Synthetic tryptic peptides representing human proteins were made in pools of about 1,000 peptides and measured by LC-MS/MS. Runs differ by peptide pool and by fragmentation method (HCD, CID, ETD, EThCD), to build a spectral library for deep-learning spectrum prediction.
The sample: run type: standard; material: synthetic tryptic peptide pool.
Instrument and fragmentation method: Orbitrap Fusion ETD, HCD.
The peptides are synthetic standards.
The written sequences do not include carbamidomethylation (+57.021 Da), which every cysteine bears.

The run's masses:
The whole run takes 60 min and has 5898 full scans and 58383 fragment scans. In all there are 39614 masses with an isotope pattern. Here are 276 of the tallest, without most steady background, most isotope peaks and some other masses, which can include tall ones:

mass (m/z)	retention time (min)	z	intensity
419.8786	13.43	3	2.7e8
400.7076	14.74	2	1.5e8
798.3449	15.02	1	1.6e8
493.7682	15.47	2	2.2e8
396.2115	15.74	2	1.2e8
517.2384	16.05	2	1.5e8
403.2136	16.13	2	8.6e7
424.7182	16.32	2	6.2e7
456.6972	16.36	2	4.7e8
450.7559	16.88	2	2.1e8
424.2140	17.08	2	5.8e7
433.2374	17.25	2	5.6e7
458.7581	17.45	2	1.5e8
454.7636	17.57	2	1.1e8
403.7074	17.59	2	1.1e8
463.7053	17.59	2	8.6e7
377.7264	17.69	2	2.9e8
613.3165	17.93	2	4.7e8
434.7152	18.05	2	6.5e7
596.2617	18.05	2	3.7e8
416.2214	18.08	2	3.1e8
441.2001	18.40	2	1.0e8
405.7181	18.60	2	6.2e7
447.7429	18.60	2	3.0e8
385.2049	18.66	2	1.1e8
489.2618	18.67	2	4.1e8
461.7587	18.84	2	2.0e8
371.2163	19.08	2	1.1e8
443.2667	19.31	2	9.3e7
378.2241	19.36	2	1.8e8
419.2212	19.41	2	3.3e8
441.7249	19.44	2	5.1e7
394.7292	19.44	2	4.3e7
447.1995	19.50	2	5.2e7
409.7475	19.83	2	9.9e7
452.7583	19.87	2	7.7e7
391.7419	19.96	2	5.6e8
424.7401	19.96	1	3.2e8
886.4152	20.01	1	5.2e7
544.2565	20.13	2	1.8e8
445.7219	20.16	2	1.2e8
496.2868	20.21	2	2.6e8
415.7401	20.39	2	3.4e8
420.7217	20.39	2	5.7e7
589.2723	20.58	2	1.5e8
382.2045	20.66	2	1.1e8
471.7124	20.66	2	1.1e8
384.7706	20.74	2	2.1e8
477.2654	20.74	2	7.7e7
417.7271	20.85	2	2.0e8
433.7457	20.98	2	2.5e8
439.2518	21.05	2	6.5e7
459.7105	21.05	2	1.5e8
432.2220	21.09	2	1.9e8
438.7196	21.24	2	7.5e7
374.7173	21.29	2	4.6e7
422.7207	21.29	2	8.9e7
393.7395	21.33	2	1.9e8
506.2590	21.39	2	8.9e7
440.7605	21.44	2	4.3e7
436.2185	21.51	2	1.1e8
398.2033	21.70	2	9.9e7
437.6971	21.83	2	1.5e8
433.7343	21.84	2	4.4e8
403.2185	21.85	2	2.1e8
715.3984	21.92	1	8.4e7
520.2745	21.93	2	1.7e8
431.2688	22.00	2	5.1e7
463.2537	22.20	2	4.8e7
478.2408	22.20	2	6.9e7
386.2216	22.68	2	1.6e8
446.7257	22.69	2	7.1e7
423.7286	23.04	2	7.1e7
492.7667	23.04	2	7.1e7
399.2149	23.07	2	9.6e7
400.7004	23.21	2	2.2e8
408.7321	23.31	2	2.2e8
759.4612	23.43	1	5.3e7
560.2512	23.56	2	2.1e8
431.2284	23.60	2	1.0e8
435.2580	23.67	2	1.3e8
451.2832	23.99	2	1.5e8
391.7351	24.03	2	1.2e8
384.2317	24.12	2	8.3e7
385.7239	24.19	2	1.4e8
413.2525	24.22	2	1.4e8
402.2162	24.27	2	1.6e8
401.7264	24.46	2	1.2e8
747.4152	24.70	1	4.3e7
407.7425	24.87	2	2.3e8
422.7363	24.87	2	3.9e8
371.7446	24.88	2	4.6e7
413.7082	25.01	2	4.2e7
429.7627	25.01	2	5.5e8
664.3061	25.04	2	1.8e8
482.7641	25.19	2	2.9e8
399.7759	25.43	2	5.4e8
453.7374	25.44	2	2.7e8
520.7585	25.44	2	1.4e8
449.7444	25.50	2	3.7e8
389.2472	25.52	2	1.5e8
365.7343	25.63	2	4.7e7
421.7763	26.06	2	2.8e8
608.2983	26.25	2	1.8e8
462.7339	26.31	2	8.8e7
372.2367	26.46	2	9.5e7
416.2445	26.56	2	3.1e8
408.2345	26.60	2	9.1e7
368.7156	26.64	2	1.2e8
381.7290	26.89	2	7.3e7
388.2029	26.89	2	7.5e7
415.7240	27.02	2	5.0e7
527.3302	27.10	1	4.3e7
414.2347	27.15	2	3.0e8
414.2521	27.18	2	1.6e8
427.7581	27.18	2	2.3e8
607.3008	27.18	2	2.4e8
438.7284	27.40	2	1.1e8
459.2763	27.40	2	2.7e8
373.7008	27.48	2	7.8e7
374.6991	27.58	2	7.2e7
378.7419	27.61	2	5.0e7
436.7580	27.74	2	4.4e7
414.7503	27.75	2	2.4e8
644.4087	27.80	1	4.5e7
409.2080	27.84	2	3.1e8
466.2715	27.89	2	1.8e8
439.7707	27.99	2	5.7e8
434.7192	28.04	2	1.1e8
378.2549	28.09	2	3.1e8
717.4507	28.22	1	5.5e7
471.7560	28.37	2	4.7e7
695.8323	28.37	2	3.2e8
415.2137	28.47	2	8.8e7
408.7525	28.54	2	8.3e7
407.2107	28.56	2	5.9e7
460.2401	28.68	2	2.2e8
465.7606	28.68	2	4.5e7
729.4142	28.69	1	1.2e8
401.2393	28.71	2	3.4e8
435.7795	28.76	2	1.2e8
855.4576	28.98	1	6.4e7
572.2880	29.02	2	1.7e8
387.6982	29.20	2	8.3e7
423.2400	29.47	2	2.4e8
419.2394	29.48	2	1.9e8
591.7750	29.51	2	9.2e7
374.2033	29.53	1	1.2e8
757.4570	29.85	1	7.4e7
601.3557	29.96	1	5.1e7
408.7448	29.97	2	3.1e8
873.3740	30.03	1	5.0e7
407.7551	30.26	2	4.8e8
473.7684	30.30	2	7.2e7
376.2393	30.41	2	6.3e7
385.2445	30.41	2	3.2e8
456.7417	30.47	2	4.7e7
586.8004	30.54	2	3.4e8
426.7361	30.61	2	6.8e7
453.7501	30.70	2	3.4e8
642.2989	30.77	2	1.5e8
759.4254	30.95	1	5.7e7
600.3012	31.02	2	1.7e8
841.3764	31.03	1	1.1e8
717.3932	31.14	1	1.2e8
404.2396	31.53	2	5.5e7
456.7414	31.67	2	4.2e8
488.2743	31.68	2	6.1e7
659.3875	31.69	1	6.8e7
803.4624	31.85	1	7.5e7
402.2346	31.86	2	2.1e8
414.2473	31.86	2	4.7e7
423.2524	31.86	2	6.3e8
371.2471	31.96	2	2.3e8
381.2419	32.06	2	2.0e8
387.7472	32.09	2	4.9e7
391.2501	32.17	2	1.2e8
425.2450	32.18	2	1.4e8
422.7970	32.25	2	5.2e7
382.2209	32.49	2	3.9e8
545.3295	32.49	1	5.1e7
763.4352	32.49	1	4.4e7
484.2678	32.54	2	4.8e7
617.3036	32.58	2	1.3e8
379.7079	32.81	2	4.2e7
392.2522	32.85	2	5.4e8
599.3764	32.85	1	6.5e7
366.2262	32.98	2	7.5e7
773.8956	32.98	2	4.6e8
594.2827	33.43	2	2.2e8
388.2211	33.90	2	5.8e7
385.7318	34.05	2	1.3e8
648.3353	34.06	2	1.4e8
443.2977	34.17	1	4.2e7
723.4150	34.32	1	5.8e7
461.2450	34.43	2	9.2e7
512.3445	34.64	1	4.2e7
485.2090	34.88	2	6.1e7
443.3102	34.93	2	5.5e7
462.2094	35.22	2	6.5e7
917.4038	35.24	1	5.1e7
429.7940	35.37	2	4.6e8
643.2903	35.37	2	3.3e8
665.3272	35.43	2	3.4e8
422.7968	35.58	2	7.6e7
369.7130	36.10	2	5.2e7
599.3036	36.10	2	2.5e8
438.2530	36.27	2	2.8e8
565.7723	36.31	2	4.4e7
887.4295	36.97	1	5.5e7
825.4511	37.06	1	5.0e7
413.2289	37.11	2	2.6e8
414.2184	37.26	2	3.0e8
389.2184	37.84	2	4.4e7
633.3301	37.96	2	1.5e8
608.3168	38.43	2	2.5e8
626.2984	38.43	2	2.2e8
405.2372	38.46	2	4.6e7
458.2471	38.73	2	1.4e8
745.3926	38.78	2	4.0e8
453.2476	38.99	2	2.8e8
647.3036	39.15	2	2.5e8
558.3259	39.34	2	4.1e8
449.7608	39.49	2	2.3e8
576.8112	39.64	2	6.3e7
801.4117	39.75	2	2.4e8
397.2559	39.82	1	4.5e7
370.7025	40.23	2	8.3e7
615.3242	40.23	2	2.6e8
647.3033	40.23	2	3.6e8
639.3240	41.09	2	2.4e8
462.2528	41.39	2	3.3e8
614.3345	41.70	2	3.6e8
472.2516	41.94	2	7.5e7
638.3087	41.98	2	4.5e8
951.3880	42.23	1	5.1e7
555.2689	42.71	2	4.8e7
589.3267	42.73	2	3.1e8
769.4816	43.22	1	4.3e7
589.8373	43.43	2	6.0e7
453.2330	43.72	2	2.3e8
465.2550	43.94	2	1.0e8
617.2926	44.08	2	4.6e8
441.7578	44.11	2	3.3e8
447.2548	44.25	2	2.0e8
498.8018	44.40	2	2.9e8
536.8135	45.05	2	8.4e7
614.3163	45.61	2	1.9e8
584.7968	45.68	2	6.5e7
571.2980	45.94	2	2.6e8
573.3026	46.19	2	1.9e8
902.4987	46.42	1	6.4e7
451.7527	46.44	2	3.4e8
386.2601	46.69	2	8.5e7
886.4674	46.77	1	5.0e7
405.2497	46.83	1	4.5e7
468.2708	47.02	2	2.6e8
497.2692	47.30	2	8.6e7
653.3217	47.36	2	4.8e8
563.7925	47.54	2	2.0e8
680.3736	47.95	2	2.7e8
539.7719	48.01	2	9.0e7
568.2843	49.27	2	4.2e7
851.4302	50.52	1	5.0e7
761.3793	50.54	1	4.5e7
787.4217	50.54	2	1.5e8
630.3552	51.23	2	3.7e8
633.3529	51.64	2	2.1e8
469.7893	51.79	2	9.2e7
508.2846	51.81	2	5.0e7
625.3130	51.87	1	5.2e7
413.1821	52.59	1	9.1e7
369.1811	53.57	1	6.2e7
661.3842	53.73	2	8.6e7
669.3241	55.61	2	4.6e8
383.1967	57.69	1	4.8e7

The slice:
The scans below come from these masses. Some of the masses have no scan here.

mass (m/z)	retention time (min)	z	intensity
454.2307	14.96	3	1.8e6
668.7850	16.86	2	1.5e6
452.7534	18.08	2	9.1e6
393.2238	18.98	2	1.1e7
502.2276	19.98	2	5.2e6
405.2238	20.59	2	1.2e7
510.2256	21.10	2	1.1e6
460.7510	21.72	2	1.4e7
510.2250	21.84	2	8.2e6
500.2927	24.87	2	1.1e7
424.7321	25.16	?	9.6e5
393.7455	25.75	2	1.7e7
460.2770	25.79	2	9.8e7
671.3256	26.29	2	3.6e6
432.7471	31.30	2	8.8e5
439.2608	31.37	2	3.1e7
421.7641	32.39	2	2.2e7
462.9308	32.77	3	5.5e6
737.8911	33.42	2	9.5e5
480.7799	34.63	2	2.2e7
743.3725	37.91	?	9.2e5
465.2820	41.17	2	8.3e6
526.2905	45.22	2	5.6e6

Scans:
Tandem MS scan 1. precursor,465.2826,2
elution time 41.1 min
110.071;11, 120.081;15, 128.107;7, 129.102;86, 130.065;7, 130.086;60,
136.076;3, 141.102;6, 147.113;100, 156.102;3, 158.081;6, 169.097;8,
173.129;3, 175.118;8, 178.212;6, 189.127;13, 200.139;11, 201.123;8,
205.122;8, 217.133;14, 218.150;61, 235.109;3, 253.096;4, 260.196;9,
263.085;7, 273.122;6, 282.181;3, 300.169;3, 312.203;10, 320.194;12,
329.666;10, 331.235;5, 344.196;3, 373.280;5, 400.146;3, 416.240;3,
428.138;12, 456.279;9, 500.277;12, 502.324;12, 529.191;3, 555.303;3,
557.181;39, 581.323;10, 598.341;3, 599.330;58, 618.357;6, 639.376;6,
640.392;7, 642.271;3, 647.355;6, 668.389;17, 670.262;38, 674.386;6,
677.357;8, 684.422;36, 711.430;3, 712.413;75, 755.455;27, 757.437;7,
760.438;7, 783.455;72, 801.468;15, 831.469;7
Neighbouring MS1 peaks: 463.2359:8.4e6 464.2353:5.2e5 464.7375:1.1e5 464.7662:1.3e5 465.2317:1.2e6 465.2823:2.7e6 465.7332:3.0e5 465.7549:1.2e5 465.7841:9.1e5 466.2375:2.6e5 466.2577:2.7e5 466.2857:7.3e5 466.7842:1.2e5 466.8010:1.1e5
Peptide call: [Acetyl]-LRWTIAK 0.85
Marked peaks: 147.11 = y1; 129.10 = y1-18; 712.41 = b5; 783.46 = b6; 218.15 = y2; 130.09 = y1-17; 599.33 = b4; 684.42 = a5; 755.46 = a6; 200.14 = y2-18; 581.32 = b4-18; 312.20 = b2; 456.28 = parent-18^2; 201.12 = y2-17; 128.11 = a1; 757.44 = y6-17; 618.36 = y5; 331.24 = y3; 156.10 = b1; 300.17 = b4^2

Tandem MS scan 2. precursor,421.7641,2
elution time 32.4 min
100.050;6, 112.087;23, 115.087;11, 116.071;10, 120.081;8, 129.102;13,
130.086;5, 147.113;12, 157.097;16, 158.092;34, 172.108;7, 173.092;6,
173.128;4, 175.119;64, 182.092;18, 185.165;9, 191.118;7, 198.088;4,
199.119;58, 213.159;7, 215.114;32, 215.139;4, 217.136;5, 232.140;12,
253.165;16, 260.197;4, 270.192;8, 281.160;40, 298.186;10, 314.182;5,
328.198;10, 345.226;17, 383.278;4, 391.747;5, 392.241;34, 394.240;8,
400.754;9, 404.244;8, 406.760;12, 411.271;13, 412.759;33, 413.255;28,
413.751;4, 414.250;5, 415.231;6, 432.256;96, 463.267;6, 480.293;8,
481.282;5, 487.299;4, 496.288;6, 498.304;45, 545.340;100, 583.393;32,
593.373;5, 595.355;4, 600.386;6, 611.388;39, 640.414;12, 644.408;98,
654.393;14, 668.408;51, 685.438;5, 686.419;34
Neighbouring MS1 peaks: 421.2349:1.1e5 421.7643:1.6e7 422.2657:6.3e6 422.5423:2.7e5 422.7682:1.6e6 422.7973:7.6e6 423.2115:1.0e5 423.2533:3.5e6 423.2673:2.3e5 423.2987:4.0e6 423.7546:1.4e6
Peptide call: [Acetyl]-RVLSLGR 0.90
Marked peaks: 545.34 = y5; 644.41 = y6; 432.26 = y4; 175.12 = y1; 199.12 = b1; 668.41 = b6; 498.30 = b4; 281.16 = b2-17; 611.39 = b5; 158.09 = y1-17; 412.76 = parent-18^2; 583.39 = a5; 215.11 = y2-17; 112.09 = Imm-R-17; 345.23 = y3; 411.27 = b3; 232.14 = y2; 640.41 = a6; 328.20 = y3-17; 298.19 = b2; 185.17 = int VL-28; 270.19 = a2; 394.24 = b3-17; 480.29 = b4-18; 213.16 = int VL; 415.23 = y4-17; 593.37 = b5-18; 414.25 = y4-18; 383.28 = a3

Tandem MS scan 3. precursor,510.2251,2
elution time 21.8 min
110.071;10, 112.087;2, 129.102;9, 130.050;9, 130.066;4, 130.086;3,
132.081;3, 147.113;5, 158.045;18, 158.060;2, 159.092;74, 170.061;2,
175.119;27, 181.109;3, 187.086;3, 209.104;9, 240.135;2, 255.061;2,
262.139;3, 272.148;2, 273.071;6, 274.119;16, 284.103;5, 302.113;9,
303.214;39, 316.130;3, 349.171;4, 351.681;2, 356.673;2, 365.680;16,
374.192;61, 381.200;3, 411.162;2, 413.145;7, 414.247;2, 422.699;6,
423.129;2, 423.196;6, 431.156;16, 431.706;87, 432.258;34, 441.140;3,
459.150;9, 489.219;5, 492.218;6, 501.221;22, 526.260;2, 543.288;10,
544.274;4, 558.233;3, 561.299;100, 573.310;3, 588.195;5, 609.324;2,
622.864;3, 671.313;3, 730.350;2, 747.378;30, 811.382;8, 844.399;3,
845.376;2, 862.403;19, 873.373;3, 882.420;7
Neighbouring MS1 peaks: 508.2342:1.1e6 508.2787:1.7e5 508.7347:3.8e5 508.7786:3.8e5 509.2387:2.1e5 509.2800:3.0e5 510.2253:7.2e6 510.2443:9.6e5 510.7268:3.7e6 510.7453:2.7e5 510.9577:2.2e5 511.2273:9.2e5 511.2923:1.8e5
Peptide call: [Acetyl]-DDWEEKR 0.90
Marked peaks: 561.30 = y4; 431.71 = y6^2; 159.09 = Imm-W; 374.19 = y5^2; 303.21 = y2; 432.26 = y3; 747.38 = y5; 175.12 = y1; 501.22 = parent-18^2; 862.40 = y6; 158.05 = b1; 365.68 = y5-17^2; 274.12 = int DW-28; 431.16 = a3; 543.29 = y4-18; 302.11 = int DW; 459.15 = b3; 130.05 = a1; 422.70 = y6-18^2; 423.20 = y6-17^2; 273.07 = b2; 588.20 = b4; 544.27 = y4-17; 316.13 = int WE; 441.14 = b3-18; 844.40 = y6-18; 255.06 = b2-18; 845.38 = y6-17; 272.15 = y4-18^2; 414.25 = y3-18; 730.35 = y5-17; 112.09 = Imm-R-17

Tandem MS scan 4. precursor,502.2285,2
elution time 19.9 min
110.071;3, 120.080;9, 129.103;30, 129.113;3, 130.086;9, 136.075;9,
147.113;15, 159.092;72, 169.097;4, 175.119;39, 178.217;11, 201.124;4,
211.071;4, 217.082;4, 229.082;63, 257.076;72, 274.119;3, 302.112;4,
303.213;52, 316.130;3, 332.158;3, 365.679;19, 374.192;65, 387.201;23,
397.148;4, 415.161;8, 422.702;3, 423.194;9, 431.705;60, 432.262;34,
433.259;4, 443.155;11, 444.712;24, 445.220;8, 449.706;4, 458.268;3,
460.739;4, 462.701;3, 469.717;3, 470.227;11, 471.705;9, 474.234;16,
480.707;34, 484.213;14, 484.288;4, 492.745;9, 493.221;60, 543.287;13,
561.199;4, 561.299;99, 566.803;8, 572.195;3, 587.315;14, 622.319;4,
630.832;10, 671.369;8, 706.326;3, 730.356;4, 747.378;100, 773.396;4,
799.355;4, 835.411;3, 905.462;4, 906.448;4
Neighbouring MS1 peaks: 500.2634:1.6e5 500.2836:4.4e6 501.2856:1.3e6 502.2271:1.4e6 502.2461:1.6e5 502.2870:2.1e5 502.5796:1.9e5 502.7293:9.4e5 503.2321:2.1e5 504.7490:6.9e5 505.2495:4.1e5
Against scan 3, this peptide measures about 15.99 Da lighter. Shared peaks include that scan's y1, y2, y4, y5, y5^2 and y6^2. Shifted by that mass: that scan's b2 to 257.08, b3 to 443.16, b4 to 572.20.
Peptide call: [Delta:H(2)C(2)]-DDWEEKR 0.85
Marked peaks: 747.38 = y5; 561.30 = y4; 257.08 = b2; 159.09 = Imm-W; 374.19 = y5^2; 229.08 = a2; 431.71 = y6^2; 493.22 = parent-18^2; 303.21 = y2; 175.12 = y1; 365.68 = y5-17^2; 543.29 = y4-18; 443.16 = b3; 423.19 = y6-17^2; 415.16 = a3; 302.11 = int DW; 730.36 = y5-17; 572.20 = b4; 316.13 = int WE; 422.70 = y6-18^2; 274.12 = int DW-28; 129.11 = Imm-R

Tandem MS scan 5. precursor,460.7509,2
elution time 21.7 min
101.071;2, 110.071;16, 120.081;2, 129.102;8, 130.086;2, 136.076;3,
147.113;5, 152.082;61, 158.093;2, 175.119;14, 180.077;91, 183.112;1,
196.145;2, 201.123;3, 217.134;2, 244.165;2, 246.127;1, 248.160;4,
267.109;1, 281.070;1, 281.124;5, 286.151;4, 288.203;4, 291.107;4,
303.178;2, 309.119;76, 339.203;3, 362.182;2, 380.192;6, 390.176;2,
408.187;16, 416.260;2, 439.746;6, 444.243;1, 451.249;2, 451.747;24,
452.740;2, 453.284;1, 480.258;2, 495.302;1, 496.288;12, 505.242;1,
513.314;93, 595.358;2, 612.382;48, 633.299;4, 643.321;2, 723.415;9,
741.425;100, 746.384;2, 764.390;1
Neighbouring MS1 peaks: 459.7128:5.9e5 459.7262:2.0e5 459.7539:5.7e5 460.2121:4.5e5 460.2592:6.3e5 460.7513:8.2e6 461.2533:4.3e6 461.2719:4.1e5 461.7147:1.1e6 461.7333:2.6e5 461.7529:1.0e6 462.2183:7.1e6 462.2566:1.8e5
Peptide call: [Acetyl]-HEVPLQR 0.85
Marked peaks: 741.43 = y6; 513.31 = y4; 180.08 = b1; 309.12 = b2; 152.08 = a1; 612.38 = y5; 451.75 = parent-18^2; 110.07 = Imm-H; 408.19 = b3; 175.12 = y1; 496.29 = y4-17; 723.42 = y6-18; 380.19 = a3; 281.12 = a2; 286.15 = y2-17; 291.11 = b2-18; 339.20 = int PLQ; 303.18 = y2; 416.26 = y3; 390.18 = b3-18; 595.36 = y5-17; 101.07 = Imm-Q; 158.09 = y1-17; 746.38 = b6; 505.24 = b4; 495.30 = y4-18

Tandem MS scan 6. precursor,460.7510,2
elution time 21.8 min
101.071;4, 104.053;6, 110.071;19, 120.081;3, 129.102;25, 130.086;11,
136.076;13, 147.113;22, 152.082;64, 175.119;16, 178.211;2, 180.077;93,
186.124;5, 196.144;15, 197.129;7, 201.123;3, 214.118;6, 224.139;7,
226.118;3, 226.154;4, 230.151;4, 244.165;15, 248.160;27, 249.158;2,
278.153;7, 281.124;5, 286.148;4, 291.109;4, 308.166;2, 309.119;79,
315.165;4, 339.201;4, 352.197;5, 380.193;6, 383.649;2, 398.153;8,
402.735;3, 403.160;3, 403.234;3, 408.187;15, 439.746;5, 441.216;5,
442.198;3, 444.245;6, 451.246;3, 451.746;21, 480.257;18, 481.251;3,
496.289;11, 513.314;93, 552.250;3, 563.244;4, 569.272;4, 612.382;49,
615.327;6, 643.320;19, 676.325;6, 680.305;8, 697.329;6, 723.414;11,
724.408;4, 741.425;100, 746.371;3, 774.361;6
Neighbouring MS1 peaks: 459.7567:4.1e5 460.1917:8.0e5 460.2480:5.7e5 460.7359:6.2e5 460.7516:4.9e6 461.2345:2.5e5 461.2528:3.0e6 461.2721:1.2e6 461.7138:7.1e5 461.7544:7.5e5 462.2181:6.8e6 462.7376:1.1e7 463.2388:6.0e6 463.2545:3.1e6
Same precursor as scan 5 and at about the same time. Recurring here: that scan's b1, b2, b3, y1, y4, y5 and y6.
Peptide call: [Acetyl]-HEVPLQR 0.85
Marked peaks: 741.43 = y6; 513.31 = y4; 180.08 = b1; 309.12 = b2; 152.08 = a1; 612.38 = y5; 451.75 = parent-18^2; 110.07 = Imm-H; 175.12 = y1; 408.19 = b3; 496.29 = y4-17; 723.41 = y6-18; 197.13 = int VP; 380.19 = a3; 281.12 = a2; 286.15 = y2-17; 339.20 = int PLQ; 291.11 = b2-18; 101.07 = Imm-Q

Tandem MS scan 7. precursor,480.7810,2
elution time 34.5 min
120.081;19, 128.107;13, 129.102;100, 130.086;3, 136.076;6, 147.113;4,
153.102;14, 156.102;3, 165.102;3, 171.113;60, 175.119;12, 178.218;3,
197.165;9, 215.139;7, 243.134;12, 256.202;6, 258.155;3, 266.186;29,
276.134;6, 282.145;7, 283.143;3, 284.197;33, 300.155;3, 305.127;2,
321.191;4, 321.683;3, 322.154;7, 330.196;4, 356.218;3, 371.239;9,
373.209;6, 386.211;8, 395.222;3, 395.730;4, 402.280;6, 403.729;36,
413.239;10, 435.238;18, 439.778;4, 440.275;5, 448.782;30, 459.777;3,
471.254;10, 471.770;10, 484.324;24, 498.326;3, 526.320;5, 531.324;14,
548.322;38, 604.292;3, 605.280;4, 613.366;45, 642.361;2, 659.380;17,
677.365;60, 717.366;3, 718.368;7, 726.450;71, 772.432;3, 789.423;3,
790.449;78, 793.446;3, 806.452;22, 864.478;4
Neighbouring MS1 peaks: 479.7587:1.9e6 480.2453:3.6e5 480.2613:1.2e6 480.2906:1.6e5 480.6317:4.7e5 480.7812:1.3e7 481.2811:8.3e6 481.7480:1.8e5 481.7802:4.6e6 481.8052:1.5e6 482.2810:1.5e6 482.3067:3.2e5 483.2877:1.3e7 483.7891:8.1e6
Peptide call: [Acetyl]-KLELIM[Oxidation]R 0.90
Marked peaks: 790.45 = y6; 726.45 = y6-64; 677.37 = y5; 171.11 = b1; 613.37 = y5-64; 548.32 = y4; 284.20 = b2; 448.78 = parent-64^2; 266.19 = b2-18; 484.32 = y4-64; 435.24 = y3; 175.12 = y1; 243.13 = int LE; 413.24 = b3; 371.24 = y3-64; 322.15 = y2; 215.14 = int LE-28; 256.20 = a2; 526.32 = b4; 395.73 = y6^2; 356.22 = int LEL; 258.16 = y2-64; 772.43 = y6-18; 498.33 = a4; 305.13 = y2-17

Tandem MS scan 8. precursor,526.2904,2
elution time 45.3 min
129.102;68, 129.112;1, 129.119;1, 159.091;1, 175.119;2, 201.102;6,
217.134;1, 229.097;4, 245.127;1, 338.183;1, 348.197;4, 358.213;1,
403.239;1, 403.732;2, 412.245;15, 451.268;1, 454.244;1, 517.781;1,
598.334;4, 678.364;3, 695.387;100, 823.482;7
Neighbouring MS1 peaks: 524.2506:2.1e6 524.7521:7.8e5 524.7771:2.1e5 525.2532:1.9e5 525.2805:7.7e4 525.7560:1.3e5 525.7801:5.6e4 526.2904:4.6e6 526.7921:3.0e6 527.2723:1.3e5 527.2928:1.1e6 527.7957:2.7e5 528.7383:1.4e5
Peptide call: [Acetyl]-WKPFLYR 0.90
Marked peaks: 695.39 = y5; 412.25 = y6^2; 823.48 = y6; 201.10 = a1; 229.10 = b1; 348.20 = y5^2; 598.33 = y4; 678.36 = y5-17; 175.12 = y1; 403.73 = y6-17^2; 451.27 = y3; 129.11 = Imm-R; 358.21 = int PFL; 338.18 = y2; 217.13 = int PF-28; 517.78 = parent-17^2; 159.09 = Imm-W; 245.13 = int PF; 454.24 = b3

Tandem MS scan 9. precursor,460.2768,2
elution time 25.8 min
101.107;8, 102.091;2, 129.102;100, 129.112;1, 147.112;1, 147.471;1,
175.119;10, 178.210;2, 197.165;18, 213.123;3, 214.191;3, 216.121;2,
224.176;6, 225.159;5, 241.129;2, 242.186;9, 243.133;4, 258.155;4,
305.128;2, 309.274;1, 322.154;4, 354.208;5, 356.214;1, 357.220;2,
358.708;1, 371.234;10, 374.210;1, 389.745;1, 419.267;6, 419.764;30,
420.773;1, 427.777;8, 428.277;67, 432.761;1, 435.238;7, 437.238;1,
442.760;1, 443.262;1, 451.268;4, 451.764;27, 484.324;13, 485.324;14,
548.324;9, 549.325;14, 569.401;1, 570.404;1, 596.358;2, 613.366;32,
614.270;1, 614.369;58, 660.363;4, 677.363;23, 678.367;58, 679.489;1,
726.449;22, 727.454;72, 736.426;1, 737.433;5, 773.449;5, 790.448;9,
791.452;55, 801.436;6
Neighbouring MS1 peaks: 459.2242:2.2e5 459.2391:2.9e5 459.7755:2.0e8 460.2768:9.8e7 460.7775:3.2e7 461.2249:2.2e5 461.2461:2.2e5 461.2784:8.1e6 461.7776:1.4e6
Peptide call: KLELIM[Oxidation]R at M+1 0.90
Marked peaks: 727.45 = y6-64 M+1; 428.28 = parent-64^2 M+1; 614.37 = y5-64 M+1; 678.37 = y5 M+1; 791.45 = y6 M+1; 613.37 = y5-64; 677.36 = y5; 726.45 = y6-64; 549.33 = y4 M+1; 484.32 = y4-64; 175.12 = y1; 242.19 = b2; 548.32 = y4; 790.45 = y6; 427.78 = parent-64^2; 101.11 = a1; 435.24 = y3; 224.18 = b2-18; 225.16 = b2-17; 258.16 = y2-64; 322.15 = y2; 214.19 = a2; 305.13 = y2-17; 129.11 = Imm-R

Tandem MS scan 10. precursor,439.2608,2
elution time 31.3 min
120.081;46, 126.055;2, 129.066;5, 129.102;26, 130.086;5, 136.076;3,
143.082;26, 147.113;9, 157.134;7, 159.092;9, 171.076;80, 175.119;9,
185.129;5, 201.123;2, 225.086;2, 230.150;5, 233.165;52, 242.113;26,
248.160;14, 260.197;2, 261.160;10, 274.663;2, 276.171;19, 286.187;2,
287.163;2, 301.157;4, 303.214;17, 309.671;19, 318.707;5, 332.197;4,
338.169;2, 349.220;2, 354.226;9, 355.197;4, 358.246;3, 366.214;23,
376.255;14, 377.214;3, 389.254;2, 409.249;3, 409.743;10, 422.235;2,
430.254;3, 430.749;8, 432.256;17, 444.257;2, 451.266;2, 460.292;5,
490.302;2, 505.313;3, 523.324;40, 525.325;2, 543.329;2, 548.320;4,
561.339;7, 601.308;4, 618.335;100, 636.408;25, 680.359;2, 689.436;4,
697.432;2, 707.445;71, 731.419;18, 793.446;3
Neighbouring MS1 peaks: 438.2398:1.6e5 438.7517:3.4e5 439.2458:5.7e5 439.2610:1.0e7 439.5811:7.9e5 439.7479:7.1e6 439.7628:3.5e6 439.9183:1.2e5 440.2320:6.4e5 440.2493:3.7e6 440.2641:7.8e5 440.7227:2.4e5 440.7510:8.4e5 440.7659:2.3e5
Peptide call: [Acetyl]-QALFKTK 0.85
Marked peaks: 171.08 = b1; 707.45 = y6; 233.17 = int LF-28; 120.08 = Imm-F; 523.32 = y4; 143.08 = a1; 129.10 = y1-18; 242.11 = b2; 636.41 = y5; 276.17 = int FK; 376.26 = y3; 248.16 = y2; 261.16 = int LF; 354.23 = y6^2; 147.11 = y1; 430.75 = parent-17^2; 157.13 = int AL-28; 185.13 = int AL; 130.09 = y1-17; 230.15 = y2-18; 318.71 = y5^2; 460.29 = int ALFK; 332.20 = int ALF; 689.44 = y6-18; 355.20 = b3; 505.31 = y4-18; 358.25 = y3-18; 430.25 = parent-18^2; 490.30 = int LFKT; 389.25 = int LFK; 225.09 = b2-17; 338.17 = b3-17

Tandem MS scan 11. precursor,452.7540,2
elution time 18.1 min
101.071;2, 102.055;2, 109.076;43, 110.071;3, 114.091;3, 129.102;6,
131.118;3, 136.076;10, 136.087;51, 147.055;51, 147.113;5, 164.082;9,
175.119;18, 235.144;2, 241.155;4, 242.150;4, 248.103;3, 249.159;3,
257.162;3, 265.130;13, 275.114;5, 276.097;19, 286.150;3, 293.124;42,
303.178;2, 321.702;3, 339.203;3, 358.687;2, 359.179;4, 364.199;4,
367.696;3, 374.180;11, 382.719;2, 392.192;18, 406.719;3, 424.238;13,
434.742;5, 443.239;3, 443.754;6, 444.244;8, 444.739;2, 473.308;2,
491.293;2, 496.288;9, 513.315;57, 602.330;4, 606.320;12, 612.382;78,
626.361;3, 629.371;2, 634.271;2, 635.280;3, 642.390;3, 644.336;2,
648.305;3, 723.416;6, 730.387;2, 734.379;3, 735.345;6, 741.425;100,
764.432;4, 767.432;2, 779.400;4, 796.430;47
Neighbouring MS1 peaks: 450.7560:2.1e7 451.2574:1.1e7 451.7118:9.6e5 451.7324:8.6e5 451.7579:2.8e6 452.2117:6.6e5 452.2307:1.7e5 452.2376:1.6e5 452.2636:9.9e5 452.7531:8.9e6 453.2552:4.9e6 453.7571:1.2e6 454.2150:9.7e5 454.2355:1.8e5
Against scan 5, the neutral mass is about 15.99 Da lighter. The peaks in common include scan 5's y1, y2, y4, y5 and y6. Shifted by that mass: scan 5's b1 to 164.08, b2 to 293.12, b3 to 392.19, b6 to 730.39.
Peptide call: [Delta:H(2)C(2)]-HEVPLQR 0.55
Marked peaks: 741.43 = y6; 612.38 = y5; 513.32 = y4; 136.09 = a1; 293.12 = b2; 392.19 = b3; 175.12 = y1; 265.13 = a2; 374.18 = b3-18; 496.29 = y4-17; 164.08 = b1; 444.24 = parent-17^2; 723.42 = y6-18; 275.11 = b2-18; 364.20 = a3; 242.15 = int LQ; 602.33 = b5; 110.07 = Imm-H; 286.15 = y2-17; 339.20 = int PLQ; 257.16 = y4^2; 303.18 = y2; 102.06 = Imm-E; 101.07 = Imm-Q; 730.39 = b6

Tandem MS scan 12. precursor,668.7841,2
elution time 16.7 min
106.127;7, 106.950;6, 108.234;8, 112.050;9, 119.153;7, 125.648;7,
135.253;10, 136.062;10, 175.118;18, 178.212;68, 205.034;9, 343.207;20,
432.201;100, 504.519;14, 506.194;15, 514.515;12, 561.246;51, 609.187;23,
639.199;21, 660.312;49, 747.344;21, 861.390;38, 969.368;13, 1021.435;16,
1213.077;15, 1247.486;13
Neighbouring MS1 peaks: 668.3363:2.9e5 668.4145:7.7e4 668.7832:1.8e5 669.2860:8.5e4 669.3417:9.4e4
Peptide call: VSECNSVEPCR 0.99
Marked peaks: 432.20 = y3; 561.25 = y4; 660.31 = y5; 861.39 = y7; 747.34 = y6; 175.12 = y1

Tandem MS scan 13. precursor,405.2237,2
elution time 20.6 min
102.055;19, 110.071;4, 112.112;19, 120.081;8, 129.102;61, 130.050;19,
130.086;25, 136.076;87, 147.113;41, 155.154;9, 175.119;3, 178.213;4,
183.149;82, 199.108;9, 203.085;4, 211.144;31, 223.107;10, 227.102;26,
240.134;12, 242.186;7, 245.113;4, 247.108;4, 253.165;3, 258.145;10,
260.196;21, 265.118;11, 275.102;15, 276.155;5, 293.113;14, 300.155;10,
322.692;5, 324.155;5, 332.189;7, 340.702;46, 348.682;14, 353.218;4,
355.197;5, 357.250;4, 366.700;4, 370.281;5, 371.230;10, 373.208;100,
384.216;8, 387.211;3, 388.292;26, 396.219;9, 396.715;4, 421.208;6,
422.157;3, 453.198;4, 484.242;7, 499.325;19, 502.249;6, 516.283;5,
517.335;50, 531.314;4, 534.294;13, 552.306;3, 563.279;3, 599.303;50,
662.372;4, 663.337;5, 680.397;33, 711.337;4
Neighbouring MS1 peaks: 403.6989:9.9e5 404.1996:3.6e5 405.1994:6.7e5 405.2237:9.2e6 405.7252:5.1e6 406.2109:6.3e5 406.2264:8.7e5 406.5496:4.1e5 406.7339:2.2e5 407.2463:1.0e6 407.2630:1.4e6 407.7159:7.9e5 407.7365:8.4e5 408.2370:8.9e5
Peptide call: [Delta:H(2)C(2)]-LAPEPEK 0.85
Marked peaks: 373.21 = y3; 183.15 = a2; 129.10 = y1-18; 599.30 = y5; 147.11 = y1; 211.14 = b2; 227.10 = int PE; 130.09 = y1-17; 112.11 = a1; 102.06 = Imm-E; 534.29 = b5; 258.15 = y2-18; 300.16 = y5^2; 396.22 = parent-18^2; 199.11 = int PE-28; 484.24 = y4-18; 502.25 = y4; 663.34 = b6; 276.16 = y2; 324.16 = int PEP; 516.28 = b5-18; 355.20 = y3-18; 453.20 = int PEPE

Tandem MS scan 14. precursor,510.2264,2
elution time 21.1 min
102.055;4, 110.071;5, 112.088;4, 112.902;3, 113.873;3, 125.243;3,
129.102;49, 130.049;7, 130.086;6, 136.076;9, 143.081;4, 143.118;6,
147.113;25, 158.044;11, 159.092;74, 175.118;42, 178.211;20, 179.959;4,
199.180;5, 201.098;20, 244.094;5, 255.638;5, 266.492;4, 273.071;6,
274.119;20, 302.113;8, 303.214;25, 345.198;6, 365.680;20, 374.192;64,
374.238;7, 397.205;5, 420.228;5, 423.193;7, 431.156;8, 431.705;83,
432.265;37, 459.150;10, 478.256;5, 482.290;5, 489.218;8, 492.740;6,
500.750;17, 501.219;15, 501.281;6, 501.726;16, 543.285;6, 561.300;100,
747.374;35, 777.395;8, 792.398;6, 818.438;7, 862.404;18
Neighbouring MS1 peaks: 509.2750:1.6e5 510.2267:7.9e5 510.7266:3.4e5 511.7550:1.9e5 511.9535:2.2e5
Same precursor as scan 3. The peaks in common include scan 3's b3, y1, y2, y4, y5, y5^2, y6 and y6^2.
Peptide call: [Acetyl]-DDWEEKR 0.85
Marked peaks: 561.30 = y4; 431.71 = y6^2; 159.09 = Imm-W; 374.19 = y5^2; 175.12 = y1; 747.37 = y5; 303.21 = y2; 365.68 = y5-17^2; 274.12 = int DW-28; 862.40 = y6; 501.22 = parent-18^2; 158.04 = b1; 459.15 = b3; 431.16 = a3; 302.11 = int DW; 423.19 = y6-17^2; 130.05 = a1; 543.29 = y4-18; 273.07 = b2; 112.09 = Imm-R-17; 102.06 = Imm-E

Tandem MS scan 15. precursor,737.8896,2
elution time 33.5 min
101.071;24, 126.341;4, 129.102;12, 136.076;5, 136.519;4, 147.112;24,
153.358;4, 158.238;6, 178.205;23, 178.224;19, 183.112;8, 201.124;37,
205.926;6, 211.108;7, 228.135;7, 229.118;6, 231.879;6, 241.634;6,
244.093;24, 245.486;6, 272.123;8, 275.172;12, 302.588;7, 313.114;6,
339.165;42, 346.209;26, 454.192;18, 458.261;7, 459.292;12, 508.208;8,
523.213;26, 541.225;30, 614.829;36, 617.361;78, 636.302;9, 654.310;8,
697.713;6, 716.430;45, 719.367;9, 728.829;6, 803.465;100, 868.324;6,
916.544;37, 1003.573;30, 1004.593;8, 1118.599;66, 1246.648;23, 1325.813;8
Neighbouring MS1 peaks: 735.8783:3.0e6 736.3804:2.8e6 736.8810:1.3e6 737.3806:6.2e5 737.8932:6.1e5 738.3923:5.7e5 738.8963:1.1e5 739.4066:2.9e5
Peptide call: EVQDSLSVGTLAQK 0.99
Marked peaks: 803.47 = y8; 617.36 = y6; 1118.60 = y11; 716.43 = y7; 339.17 = b3-18; 916.54 = y9; 201.12 = a2; 614.83 = y12-18^2; 541.23 = b5-18; 1003.57 = y10; 346.21 = y3; 244.09 = int QD; 101.07 = Imm-Q; 147.11 = y1; 1246.65 = y12; 454.19 = b4-18; 275.17 = y2; 129.10 = y1-18; 459.29 = y4; 654.31 = b6-18; 228.14 = int VQ; 211.11 = b2-18; 229.12 = b2

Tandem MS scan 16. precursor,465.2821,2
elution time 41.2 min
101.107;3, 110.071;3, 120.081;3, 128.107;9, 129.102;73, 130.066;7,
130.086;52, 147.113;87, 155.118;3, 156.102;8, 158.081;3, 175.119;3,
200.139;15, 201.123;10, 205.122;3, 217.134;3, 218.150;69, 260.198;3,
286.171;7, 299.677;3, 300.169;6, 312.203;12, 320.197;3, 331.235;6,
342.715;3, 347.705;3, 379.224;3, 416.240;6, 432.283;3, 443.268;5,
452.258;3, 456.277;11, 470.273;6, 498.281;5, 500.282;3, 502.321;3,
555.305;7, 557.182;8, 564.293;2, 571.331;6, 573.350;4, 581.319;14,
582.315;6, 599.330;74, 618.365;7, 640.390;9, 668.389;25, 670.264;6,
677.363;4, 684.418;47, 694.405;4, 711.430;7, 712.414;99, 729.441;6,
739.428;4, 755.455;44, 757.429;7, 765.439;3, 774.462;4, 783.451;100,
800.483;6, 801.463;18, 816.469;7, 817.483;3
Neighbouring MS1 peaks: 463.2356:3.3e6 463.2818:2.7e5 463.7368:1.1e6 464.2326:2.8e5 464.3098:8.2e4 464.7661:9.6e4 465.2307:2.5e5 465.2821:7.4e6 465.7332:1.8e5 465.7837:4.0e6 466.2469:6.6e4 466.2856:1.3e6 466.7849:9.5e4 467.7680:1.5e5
The same precursor as scan 1 and at about the same time. Shared peaks include scan 1's b4, b4^2, b5, b6, y1, y2, y3 and y5.
Peptide call: [Acetyl]-LRWTIAK 0.90
Marked peaks: 783.45 = b6; 712.41 = b5; 147.11 = y1; 599.33 = b4; 129.10 = y1-18; 218.15 = y2; 130.09 = y1-17; 684.42 = a5; 755.46 = a6; 200.14 = y2-18; 581.32 = b4-18; 312.20 = b2; 456.28 = parent-18^2; 201.12 = y2-17; 128.11 = a1; 156.10 = b1; 757.43 = y6-17; 618.37 = y5; 331.24 = y3; 300.17 = b4^2; 571.33 = a4; 498.28 = b3; 694.41 = b5-18; 774.46 = y6; 101.11 = Imm-K; 765.44 = b6-18; 432.28 = y4; 347.71 = b5-18^2; 379.22 = y6-17^2

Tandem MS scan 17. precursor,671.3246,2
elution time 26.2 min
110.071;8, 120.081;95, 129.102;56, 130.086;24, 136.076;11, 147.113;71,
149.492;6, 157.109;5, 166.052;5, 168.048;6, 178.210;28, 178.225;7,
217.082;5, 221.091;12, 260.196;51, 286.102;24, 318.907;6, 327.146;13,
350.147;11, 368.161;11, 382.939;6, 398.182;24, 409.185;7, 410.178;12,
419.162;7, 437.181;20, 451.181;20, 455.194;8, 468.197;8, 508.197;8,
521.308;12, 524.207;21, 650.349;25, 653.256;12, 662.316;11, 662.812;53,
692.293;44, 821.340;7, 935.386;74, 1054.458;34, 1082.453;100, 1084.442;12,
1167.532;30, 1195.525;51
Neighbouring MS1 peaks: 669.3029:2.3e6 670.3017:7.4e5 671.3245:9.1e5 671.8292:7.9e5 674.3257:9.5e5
Peptide call: RQYEDEGGFLK 0.95
Marked peaks: 1082.45 = b9; 120.08 = Imm-F; 935.39 = b8; 147.11 = y1; 129.10 = y1-18; 662.81 = parent-17^2; 260.20 = y2; 1195.53 = b10; 692.29 = b5; 1054.46 = a9; 1167.53 = y10-18; 650.35 = y6; 130.09 = y1-17; 521.31 = y5; 662.32 = parent-18^2; 136.08 = Imm-Y; 468.20 = b8^2; 821.34 = b6

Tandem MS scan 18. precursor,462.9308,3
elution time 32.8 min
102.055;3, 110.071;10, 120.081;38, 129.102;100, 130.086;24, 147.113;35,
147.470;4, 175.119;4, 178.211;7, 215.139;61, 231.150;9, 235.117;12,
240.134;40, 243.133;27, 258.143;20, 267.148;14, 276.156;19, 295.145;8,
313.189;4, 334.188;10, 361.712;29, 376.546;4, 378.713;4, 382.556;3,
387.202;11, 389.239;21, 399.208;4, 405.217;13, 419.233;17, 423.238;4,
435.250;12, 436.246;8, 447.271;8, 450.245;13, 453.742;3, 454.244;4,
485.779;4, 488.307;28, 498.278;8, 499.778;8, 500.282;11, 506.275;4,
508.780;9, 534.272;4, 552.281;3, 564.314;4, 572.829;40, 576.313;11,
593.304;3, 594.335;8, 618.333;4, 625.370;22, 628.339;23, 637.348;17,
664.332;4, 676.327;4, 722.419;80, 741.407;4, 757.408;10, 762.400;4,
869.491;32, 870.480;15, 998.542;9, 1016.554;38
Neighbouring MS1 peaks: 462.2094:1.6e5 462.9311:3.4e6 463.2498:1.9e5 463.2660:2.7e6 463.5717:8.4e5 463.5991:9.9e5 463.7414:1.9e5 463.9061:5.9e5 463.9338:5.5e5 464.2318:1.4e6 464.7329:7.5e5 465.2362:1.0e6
Peptide call: IEKFFPHVLEK 0.99
Marked peaks: 129.10 = y1-18; 722.42 = y6; 215.14 = a2; 572.83 = y9^2; 120.08 = Imm-F; 1016.55 = y8; 147.11 = y1; 869.49 = y7; 361.71 = y6^2; 488.31 = y4; 243.13 = b2; 130.09 = y1-17; 628.34 = y10-18^2; 625.37 = y5; 389.24 = y3; 258.14 = y2-18; 276.16 = y2; 637.35 = y10^2; 267.15 = int FF-28; 450.25 = b7^2; 235.12 = int PH; 435.25 = y7^2; 500.28 = b4-18; 576.31 = int PHVLE; 110.07 = Imm-H; 334.19 = int PHV; 508.78 = y8^2; 998.54 = b8; 447.27 = int PHVL; 499.78 = b8^2; 295.15 = int FF; 564.31 = y9-17^2; 423.24 = int KFF; 313.19 = y5^2; 552.28 = int EKFF; 102.06 = Imm-E

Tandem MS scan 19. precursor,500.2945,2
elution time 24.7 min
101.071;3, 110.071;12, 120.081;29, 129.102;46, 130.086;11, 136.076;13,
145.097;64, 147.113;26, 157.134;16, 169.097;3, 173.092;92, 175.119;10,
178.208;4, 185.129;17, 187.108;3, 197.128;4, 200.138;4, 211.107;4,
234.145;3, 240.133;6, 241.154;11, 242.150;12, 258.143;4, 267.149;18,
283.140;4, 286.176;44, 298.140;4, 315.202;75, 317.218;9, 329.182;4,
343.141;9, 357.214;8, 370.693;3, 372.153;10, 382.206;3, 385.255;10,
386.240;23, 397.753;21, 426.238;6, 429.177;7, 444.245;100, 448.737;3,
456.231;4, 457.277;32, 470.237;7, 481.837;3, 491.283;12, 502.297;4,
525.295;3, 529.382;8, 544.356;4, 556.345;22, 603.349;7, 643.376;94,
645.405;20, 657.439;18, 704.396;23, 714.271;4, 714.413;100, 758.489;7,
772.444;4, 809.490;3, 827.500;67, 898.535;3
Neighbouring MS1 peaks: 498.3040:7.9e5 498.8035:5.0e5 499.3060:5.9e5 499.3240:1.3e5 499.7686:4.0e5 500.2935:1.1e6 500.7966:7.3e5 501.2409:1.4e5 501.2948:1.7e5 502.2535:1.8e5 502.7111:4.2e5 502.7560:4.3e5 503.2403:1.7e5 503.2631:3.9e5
Peptide call: TALASVAAPAK 0.99
Marked peaks: 444.25 = b5; 714.41 = y8; 643.38 = y7; 173.09 = b2; 315.20 = y3; 827.50 = y9; 145.10 = a2; 129.10 = y1-18; 286.18 = b3; 457.28 = y5; 147.11 = y1; 386.24 = y4; 556.35 = y6; 185.13 = int AL; 157.13 = int AL-28; 242.15 = int VAA; 130.09 = y1-17; 357.21 = b4; 426.24 = b5-18; 240.13 = int AAP; 200.14 = y2-18; 258.14 = int ASV; 329.18 = int ASVA; 898.54 = y10; 169.10 = int AP; 187.11 = int SV; 809.49 = y9-18

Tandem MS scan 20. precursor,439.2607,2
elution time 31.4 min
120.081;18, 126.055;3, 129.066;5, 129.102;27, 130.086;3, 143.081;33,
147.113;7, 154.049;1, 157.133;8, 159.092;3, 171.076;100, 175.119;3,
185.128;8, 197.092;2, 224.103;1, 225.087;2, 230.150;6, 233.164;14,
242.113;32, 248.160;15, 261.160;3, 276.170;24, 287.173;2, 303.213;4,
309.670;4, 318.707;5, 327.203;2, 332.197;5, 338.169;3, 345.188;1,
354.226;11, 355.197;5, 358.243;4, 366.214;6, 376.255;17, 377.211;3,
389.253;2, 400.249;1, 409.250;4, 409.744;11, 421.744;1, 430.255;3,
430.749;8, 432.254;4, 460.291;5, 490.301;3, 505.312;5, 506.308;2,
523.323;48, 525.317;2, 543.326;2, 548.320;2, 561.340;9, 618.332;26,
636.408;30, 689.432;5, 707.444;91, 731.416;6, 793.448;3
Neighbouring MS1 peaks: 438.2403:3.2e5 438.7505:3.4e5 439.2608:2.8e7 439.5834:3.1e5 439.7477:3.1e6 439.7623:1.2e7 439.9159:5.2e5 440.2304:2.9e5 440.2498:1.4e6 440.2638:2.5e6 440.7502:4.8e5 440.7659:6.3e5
The same precursor as scan 10 and at about the same time. Recurring here: scan 10's y1, y2, y3, y4, y5, y5^2, y6 and y6^2.
Peptide call: [Acetyl]-QALFKTK 0.85
Marked peaks: 171.08 = b1; 707.44 = y6; 523.32 = y4; 143.08 = a1; 242.11 = b2; 636.41 = y5; 129.10 = y1-18; 276.17 = int FK; 120.08 = Imm-F; 376.26 = y3; 248.16 = y2; 233.16 = int LF-28; 354.23 = y6^2; 157.13 = int AL-28; 430.75 = parent-17^2; 185.13 = int AL; 147.11 = y1; 230.15 = y2-18; 505.31 = y4-18; 460.29 = int ALFK; 332.20 = int ALF; 355.20 = b3; 689.43 = y6-18; 318.71 = y5^2; 358.24 = y3-18; 430.26 = parent-18^2; 130.09 = y1-17; 261.16 = int LF; 490.30 = int LFKT; 338.17 = b3-17; 389.25 = int LFK; 225.09 = b2-17; 327.20 = a3; 224.10 = b2-18

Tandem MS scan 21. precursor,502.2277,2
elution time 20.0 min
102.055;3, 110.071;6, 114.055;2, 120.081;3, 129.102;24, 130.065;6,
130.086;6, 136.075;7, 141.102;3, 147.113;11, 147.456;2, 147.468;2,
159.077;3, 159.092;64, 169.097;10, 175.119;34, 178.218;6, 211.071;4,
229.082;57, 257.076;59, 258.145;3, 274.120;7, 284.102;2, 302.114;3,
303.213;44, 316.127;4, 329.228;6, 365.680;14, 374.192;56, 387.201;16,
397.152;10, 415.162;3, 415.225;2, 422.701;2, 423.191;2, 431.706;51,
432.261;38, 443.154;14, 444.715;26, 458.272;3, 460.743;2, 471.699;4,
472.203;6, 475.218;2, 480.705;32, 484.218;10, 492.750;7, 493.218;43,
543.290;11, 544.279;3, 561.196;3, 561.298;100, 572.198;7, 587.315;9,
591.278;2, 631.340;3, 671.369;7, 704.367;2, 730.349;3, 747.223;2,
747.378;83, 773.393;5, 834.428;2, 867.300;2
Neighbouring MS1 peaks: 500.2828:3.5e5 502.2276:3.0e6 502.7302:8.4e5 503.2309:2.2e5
The same precursor as scan 4 and at about the same time. The peaks in common include scan 4's b3, b4, y1, y2, y4, y5, y5^2 and y6^2.
Peptide call: [Delta:H(2)C(2)]-DDWEEKR 0.85
Marked peaks: 561.30 = y4; 747.38 = y5; 159.09 = Imm-W; 257.08 = b2; 229.08 = a2; 374.19 = y5^2; 431.71 = y6^2; 303.21 = y2; 493.22 = parent-18^2; 175.12 = y1; 443.15 = b3; 365.68 = y5-17^2; 543.29 = y4-18; 572.20 = b4; 274.12 = int DW-28; 316.13 = int WE; 415.16 = a3; 258.15 = int EK; 102.06 = Imm-E; 730.35 = y5-17; 302.11 = int DW; 114.06 = a1; 415.23 = y3-17; 423.19 = y6-17^2; 422.70 = y6-18^2

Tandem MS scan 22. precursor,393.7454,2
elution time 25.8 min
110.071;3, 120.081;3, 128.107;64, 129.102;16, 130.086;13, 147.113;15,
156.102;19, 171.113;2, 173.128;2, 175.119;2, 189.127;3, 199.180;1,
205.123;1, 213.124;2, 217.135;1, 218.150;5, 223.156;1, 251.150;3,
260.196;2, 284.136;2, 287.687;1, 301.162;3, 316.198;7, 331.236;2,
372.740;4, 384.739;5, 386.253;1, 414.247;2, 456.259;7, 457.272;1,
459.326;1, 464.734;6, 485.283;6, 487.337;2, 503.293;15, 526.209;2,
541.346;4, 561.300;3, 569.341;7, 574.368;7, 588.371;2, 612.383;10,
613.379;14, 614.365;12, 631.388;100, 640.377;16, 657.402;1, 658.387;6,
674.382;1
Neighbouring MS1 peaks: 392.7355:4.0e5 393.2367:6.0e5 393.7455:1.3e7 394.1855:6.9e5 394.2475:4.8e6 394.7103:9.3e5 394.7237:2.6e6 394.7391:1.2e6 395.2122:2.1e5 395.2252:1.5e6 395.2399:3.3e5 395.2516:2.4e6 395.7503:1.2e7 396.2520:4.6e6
Peptide call: [Acetyl]-LGSRLAK 0.85
Marked peaks: 631.39 = y6; 128.11 = a1; 156.10 = b1; 640.38 = b6; 129.10 = y1-18; 147.11 = y1; 613.38 = y6-18; 130.09 = y1-17; 614.37 = y6-17; 612.38 = a6; 456.26 = b4; 569.34 = b5; 316.20 = y6^2; 574.37 = y5; 218.15 = y2; 384.74 = parent-18^2; 541.35 = a5; 301.16 = int GSR; 331.24 = y3; 213.12 = b2; 487.34 = y4; 414.25 = int GSRL; 287.69 = y5^2

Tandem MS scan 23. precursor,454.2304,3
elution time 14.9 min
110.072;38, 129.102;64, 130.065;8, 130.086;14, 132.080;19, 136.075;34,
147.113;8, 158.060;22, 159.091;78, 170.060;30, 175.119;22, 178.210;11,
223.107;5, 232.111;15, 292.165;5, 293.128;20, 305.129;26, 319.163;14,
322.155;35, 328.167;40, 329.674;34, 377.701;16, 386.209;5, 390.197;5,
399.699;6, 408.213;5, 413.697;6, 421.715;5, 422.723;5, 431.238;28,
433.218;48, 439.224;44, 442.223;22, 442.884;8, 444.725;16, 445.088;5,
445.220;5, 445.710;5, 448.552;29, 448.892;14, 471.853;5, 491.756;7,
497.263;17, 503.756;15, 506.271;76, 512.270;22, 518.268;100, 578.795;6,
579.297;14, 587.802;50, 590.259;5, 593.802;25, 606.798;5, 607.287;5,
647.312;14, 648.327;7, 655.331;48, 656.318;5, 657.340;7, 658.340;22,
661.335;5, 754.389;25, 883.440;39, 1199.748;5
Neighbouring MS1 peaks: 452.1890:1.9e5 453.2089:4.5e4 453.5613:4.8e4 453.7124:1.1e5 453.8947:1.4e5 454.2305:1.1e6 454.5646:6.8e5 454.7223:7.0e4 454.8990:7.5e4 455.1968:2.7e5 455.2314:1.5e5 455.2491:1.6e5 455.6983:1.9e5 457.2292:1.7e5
Peptide call: WYKEVHSGQAR 0.99
Marked peaks: 518.27 = y5; 159.09 = Imm-W; 506.27 = y9^2; 587.80 = y10^2; 655.33 = y6; 433.22 = y8-18^2; 328.17 = y6^2; 883.44 = y8; 110.07 = Imm-H; 322.16 = a2; 136.08 = Imm-Y; 448.55 = parent-17^3; 431.24 = y4; 754.39 = y7; 442.22 = y8^2; 175.12 = y1; 497.26 = y9-18^2; 377.70 = y7^2; 319.16 = y6-18^2; 579.30 = a4; 413.70 = b6-17^2; 578.80 = y10-18^2; 590.26 = b4-17; 292.17 = int YK; 607.29 = b4

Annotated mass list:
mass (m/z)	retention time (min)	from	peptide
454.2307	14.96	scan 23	WYKEVHSGQAR
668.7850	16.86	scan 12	VSECNSVEPCR
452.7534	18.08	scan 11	[Delta:H(2)C(2)]-HEVPLQR (uncertain)
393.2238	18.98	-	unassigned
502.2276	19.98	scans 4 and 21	[Delta:H(2)C(2)]-DDWEEKR
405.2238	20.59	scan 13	[Delta:H(2)C(2)]-LAPEPEK
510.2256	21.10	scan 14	[Acetyl]-DDWEEKR
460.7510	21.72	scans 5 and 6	[Acetyl]-HEVPLQR
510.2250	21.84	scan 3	[Acetyl]-DDWEEKR
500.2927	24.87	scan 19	TALASVAAPAK
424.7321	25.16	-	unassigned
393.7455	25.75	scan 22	[Acetyl]-LGSRLAK
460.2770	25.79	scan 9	KLELIM[Oxidation]R at M+1
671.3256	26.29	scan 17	RQYEDEGGFLK
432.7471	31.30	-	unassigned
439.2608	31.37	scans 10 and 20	[Acetyl]-QALFKTK
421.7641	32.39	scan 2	[Acetyl]-RVLSLGR
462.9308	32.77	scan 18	IEKFFPHVLEK
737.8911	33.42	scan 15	EVQDSLSVGTLAQK
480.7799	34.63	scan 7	[Acetyl]-KLELIM[Oxidation]R
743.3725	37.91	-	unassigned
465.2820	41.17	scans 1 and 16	[Acetyl]-LRWTIAK
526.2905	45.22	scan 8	[Acetyl]-WKPFLYR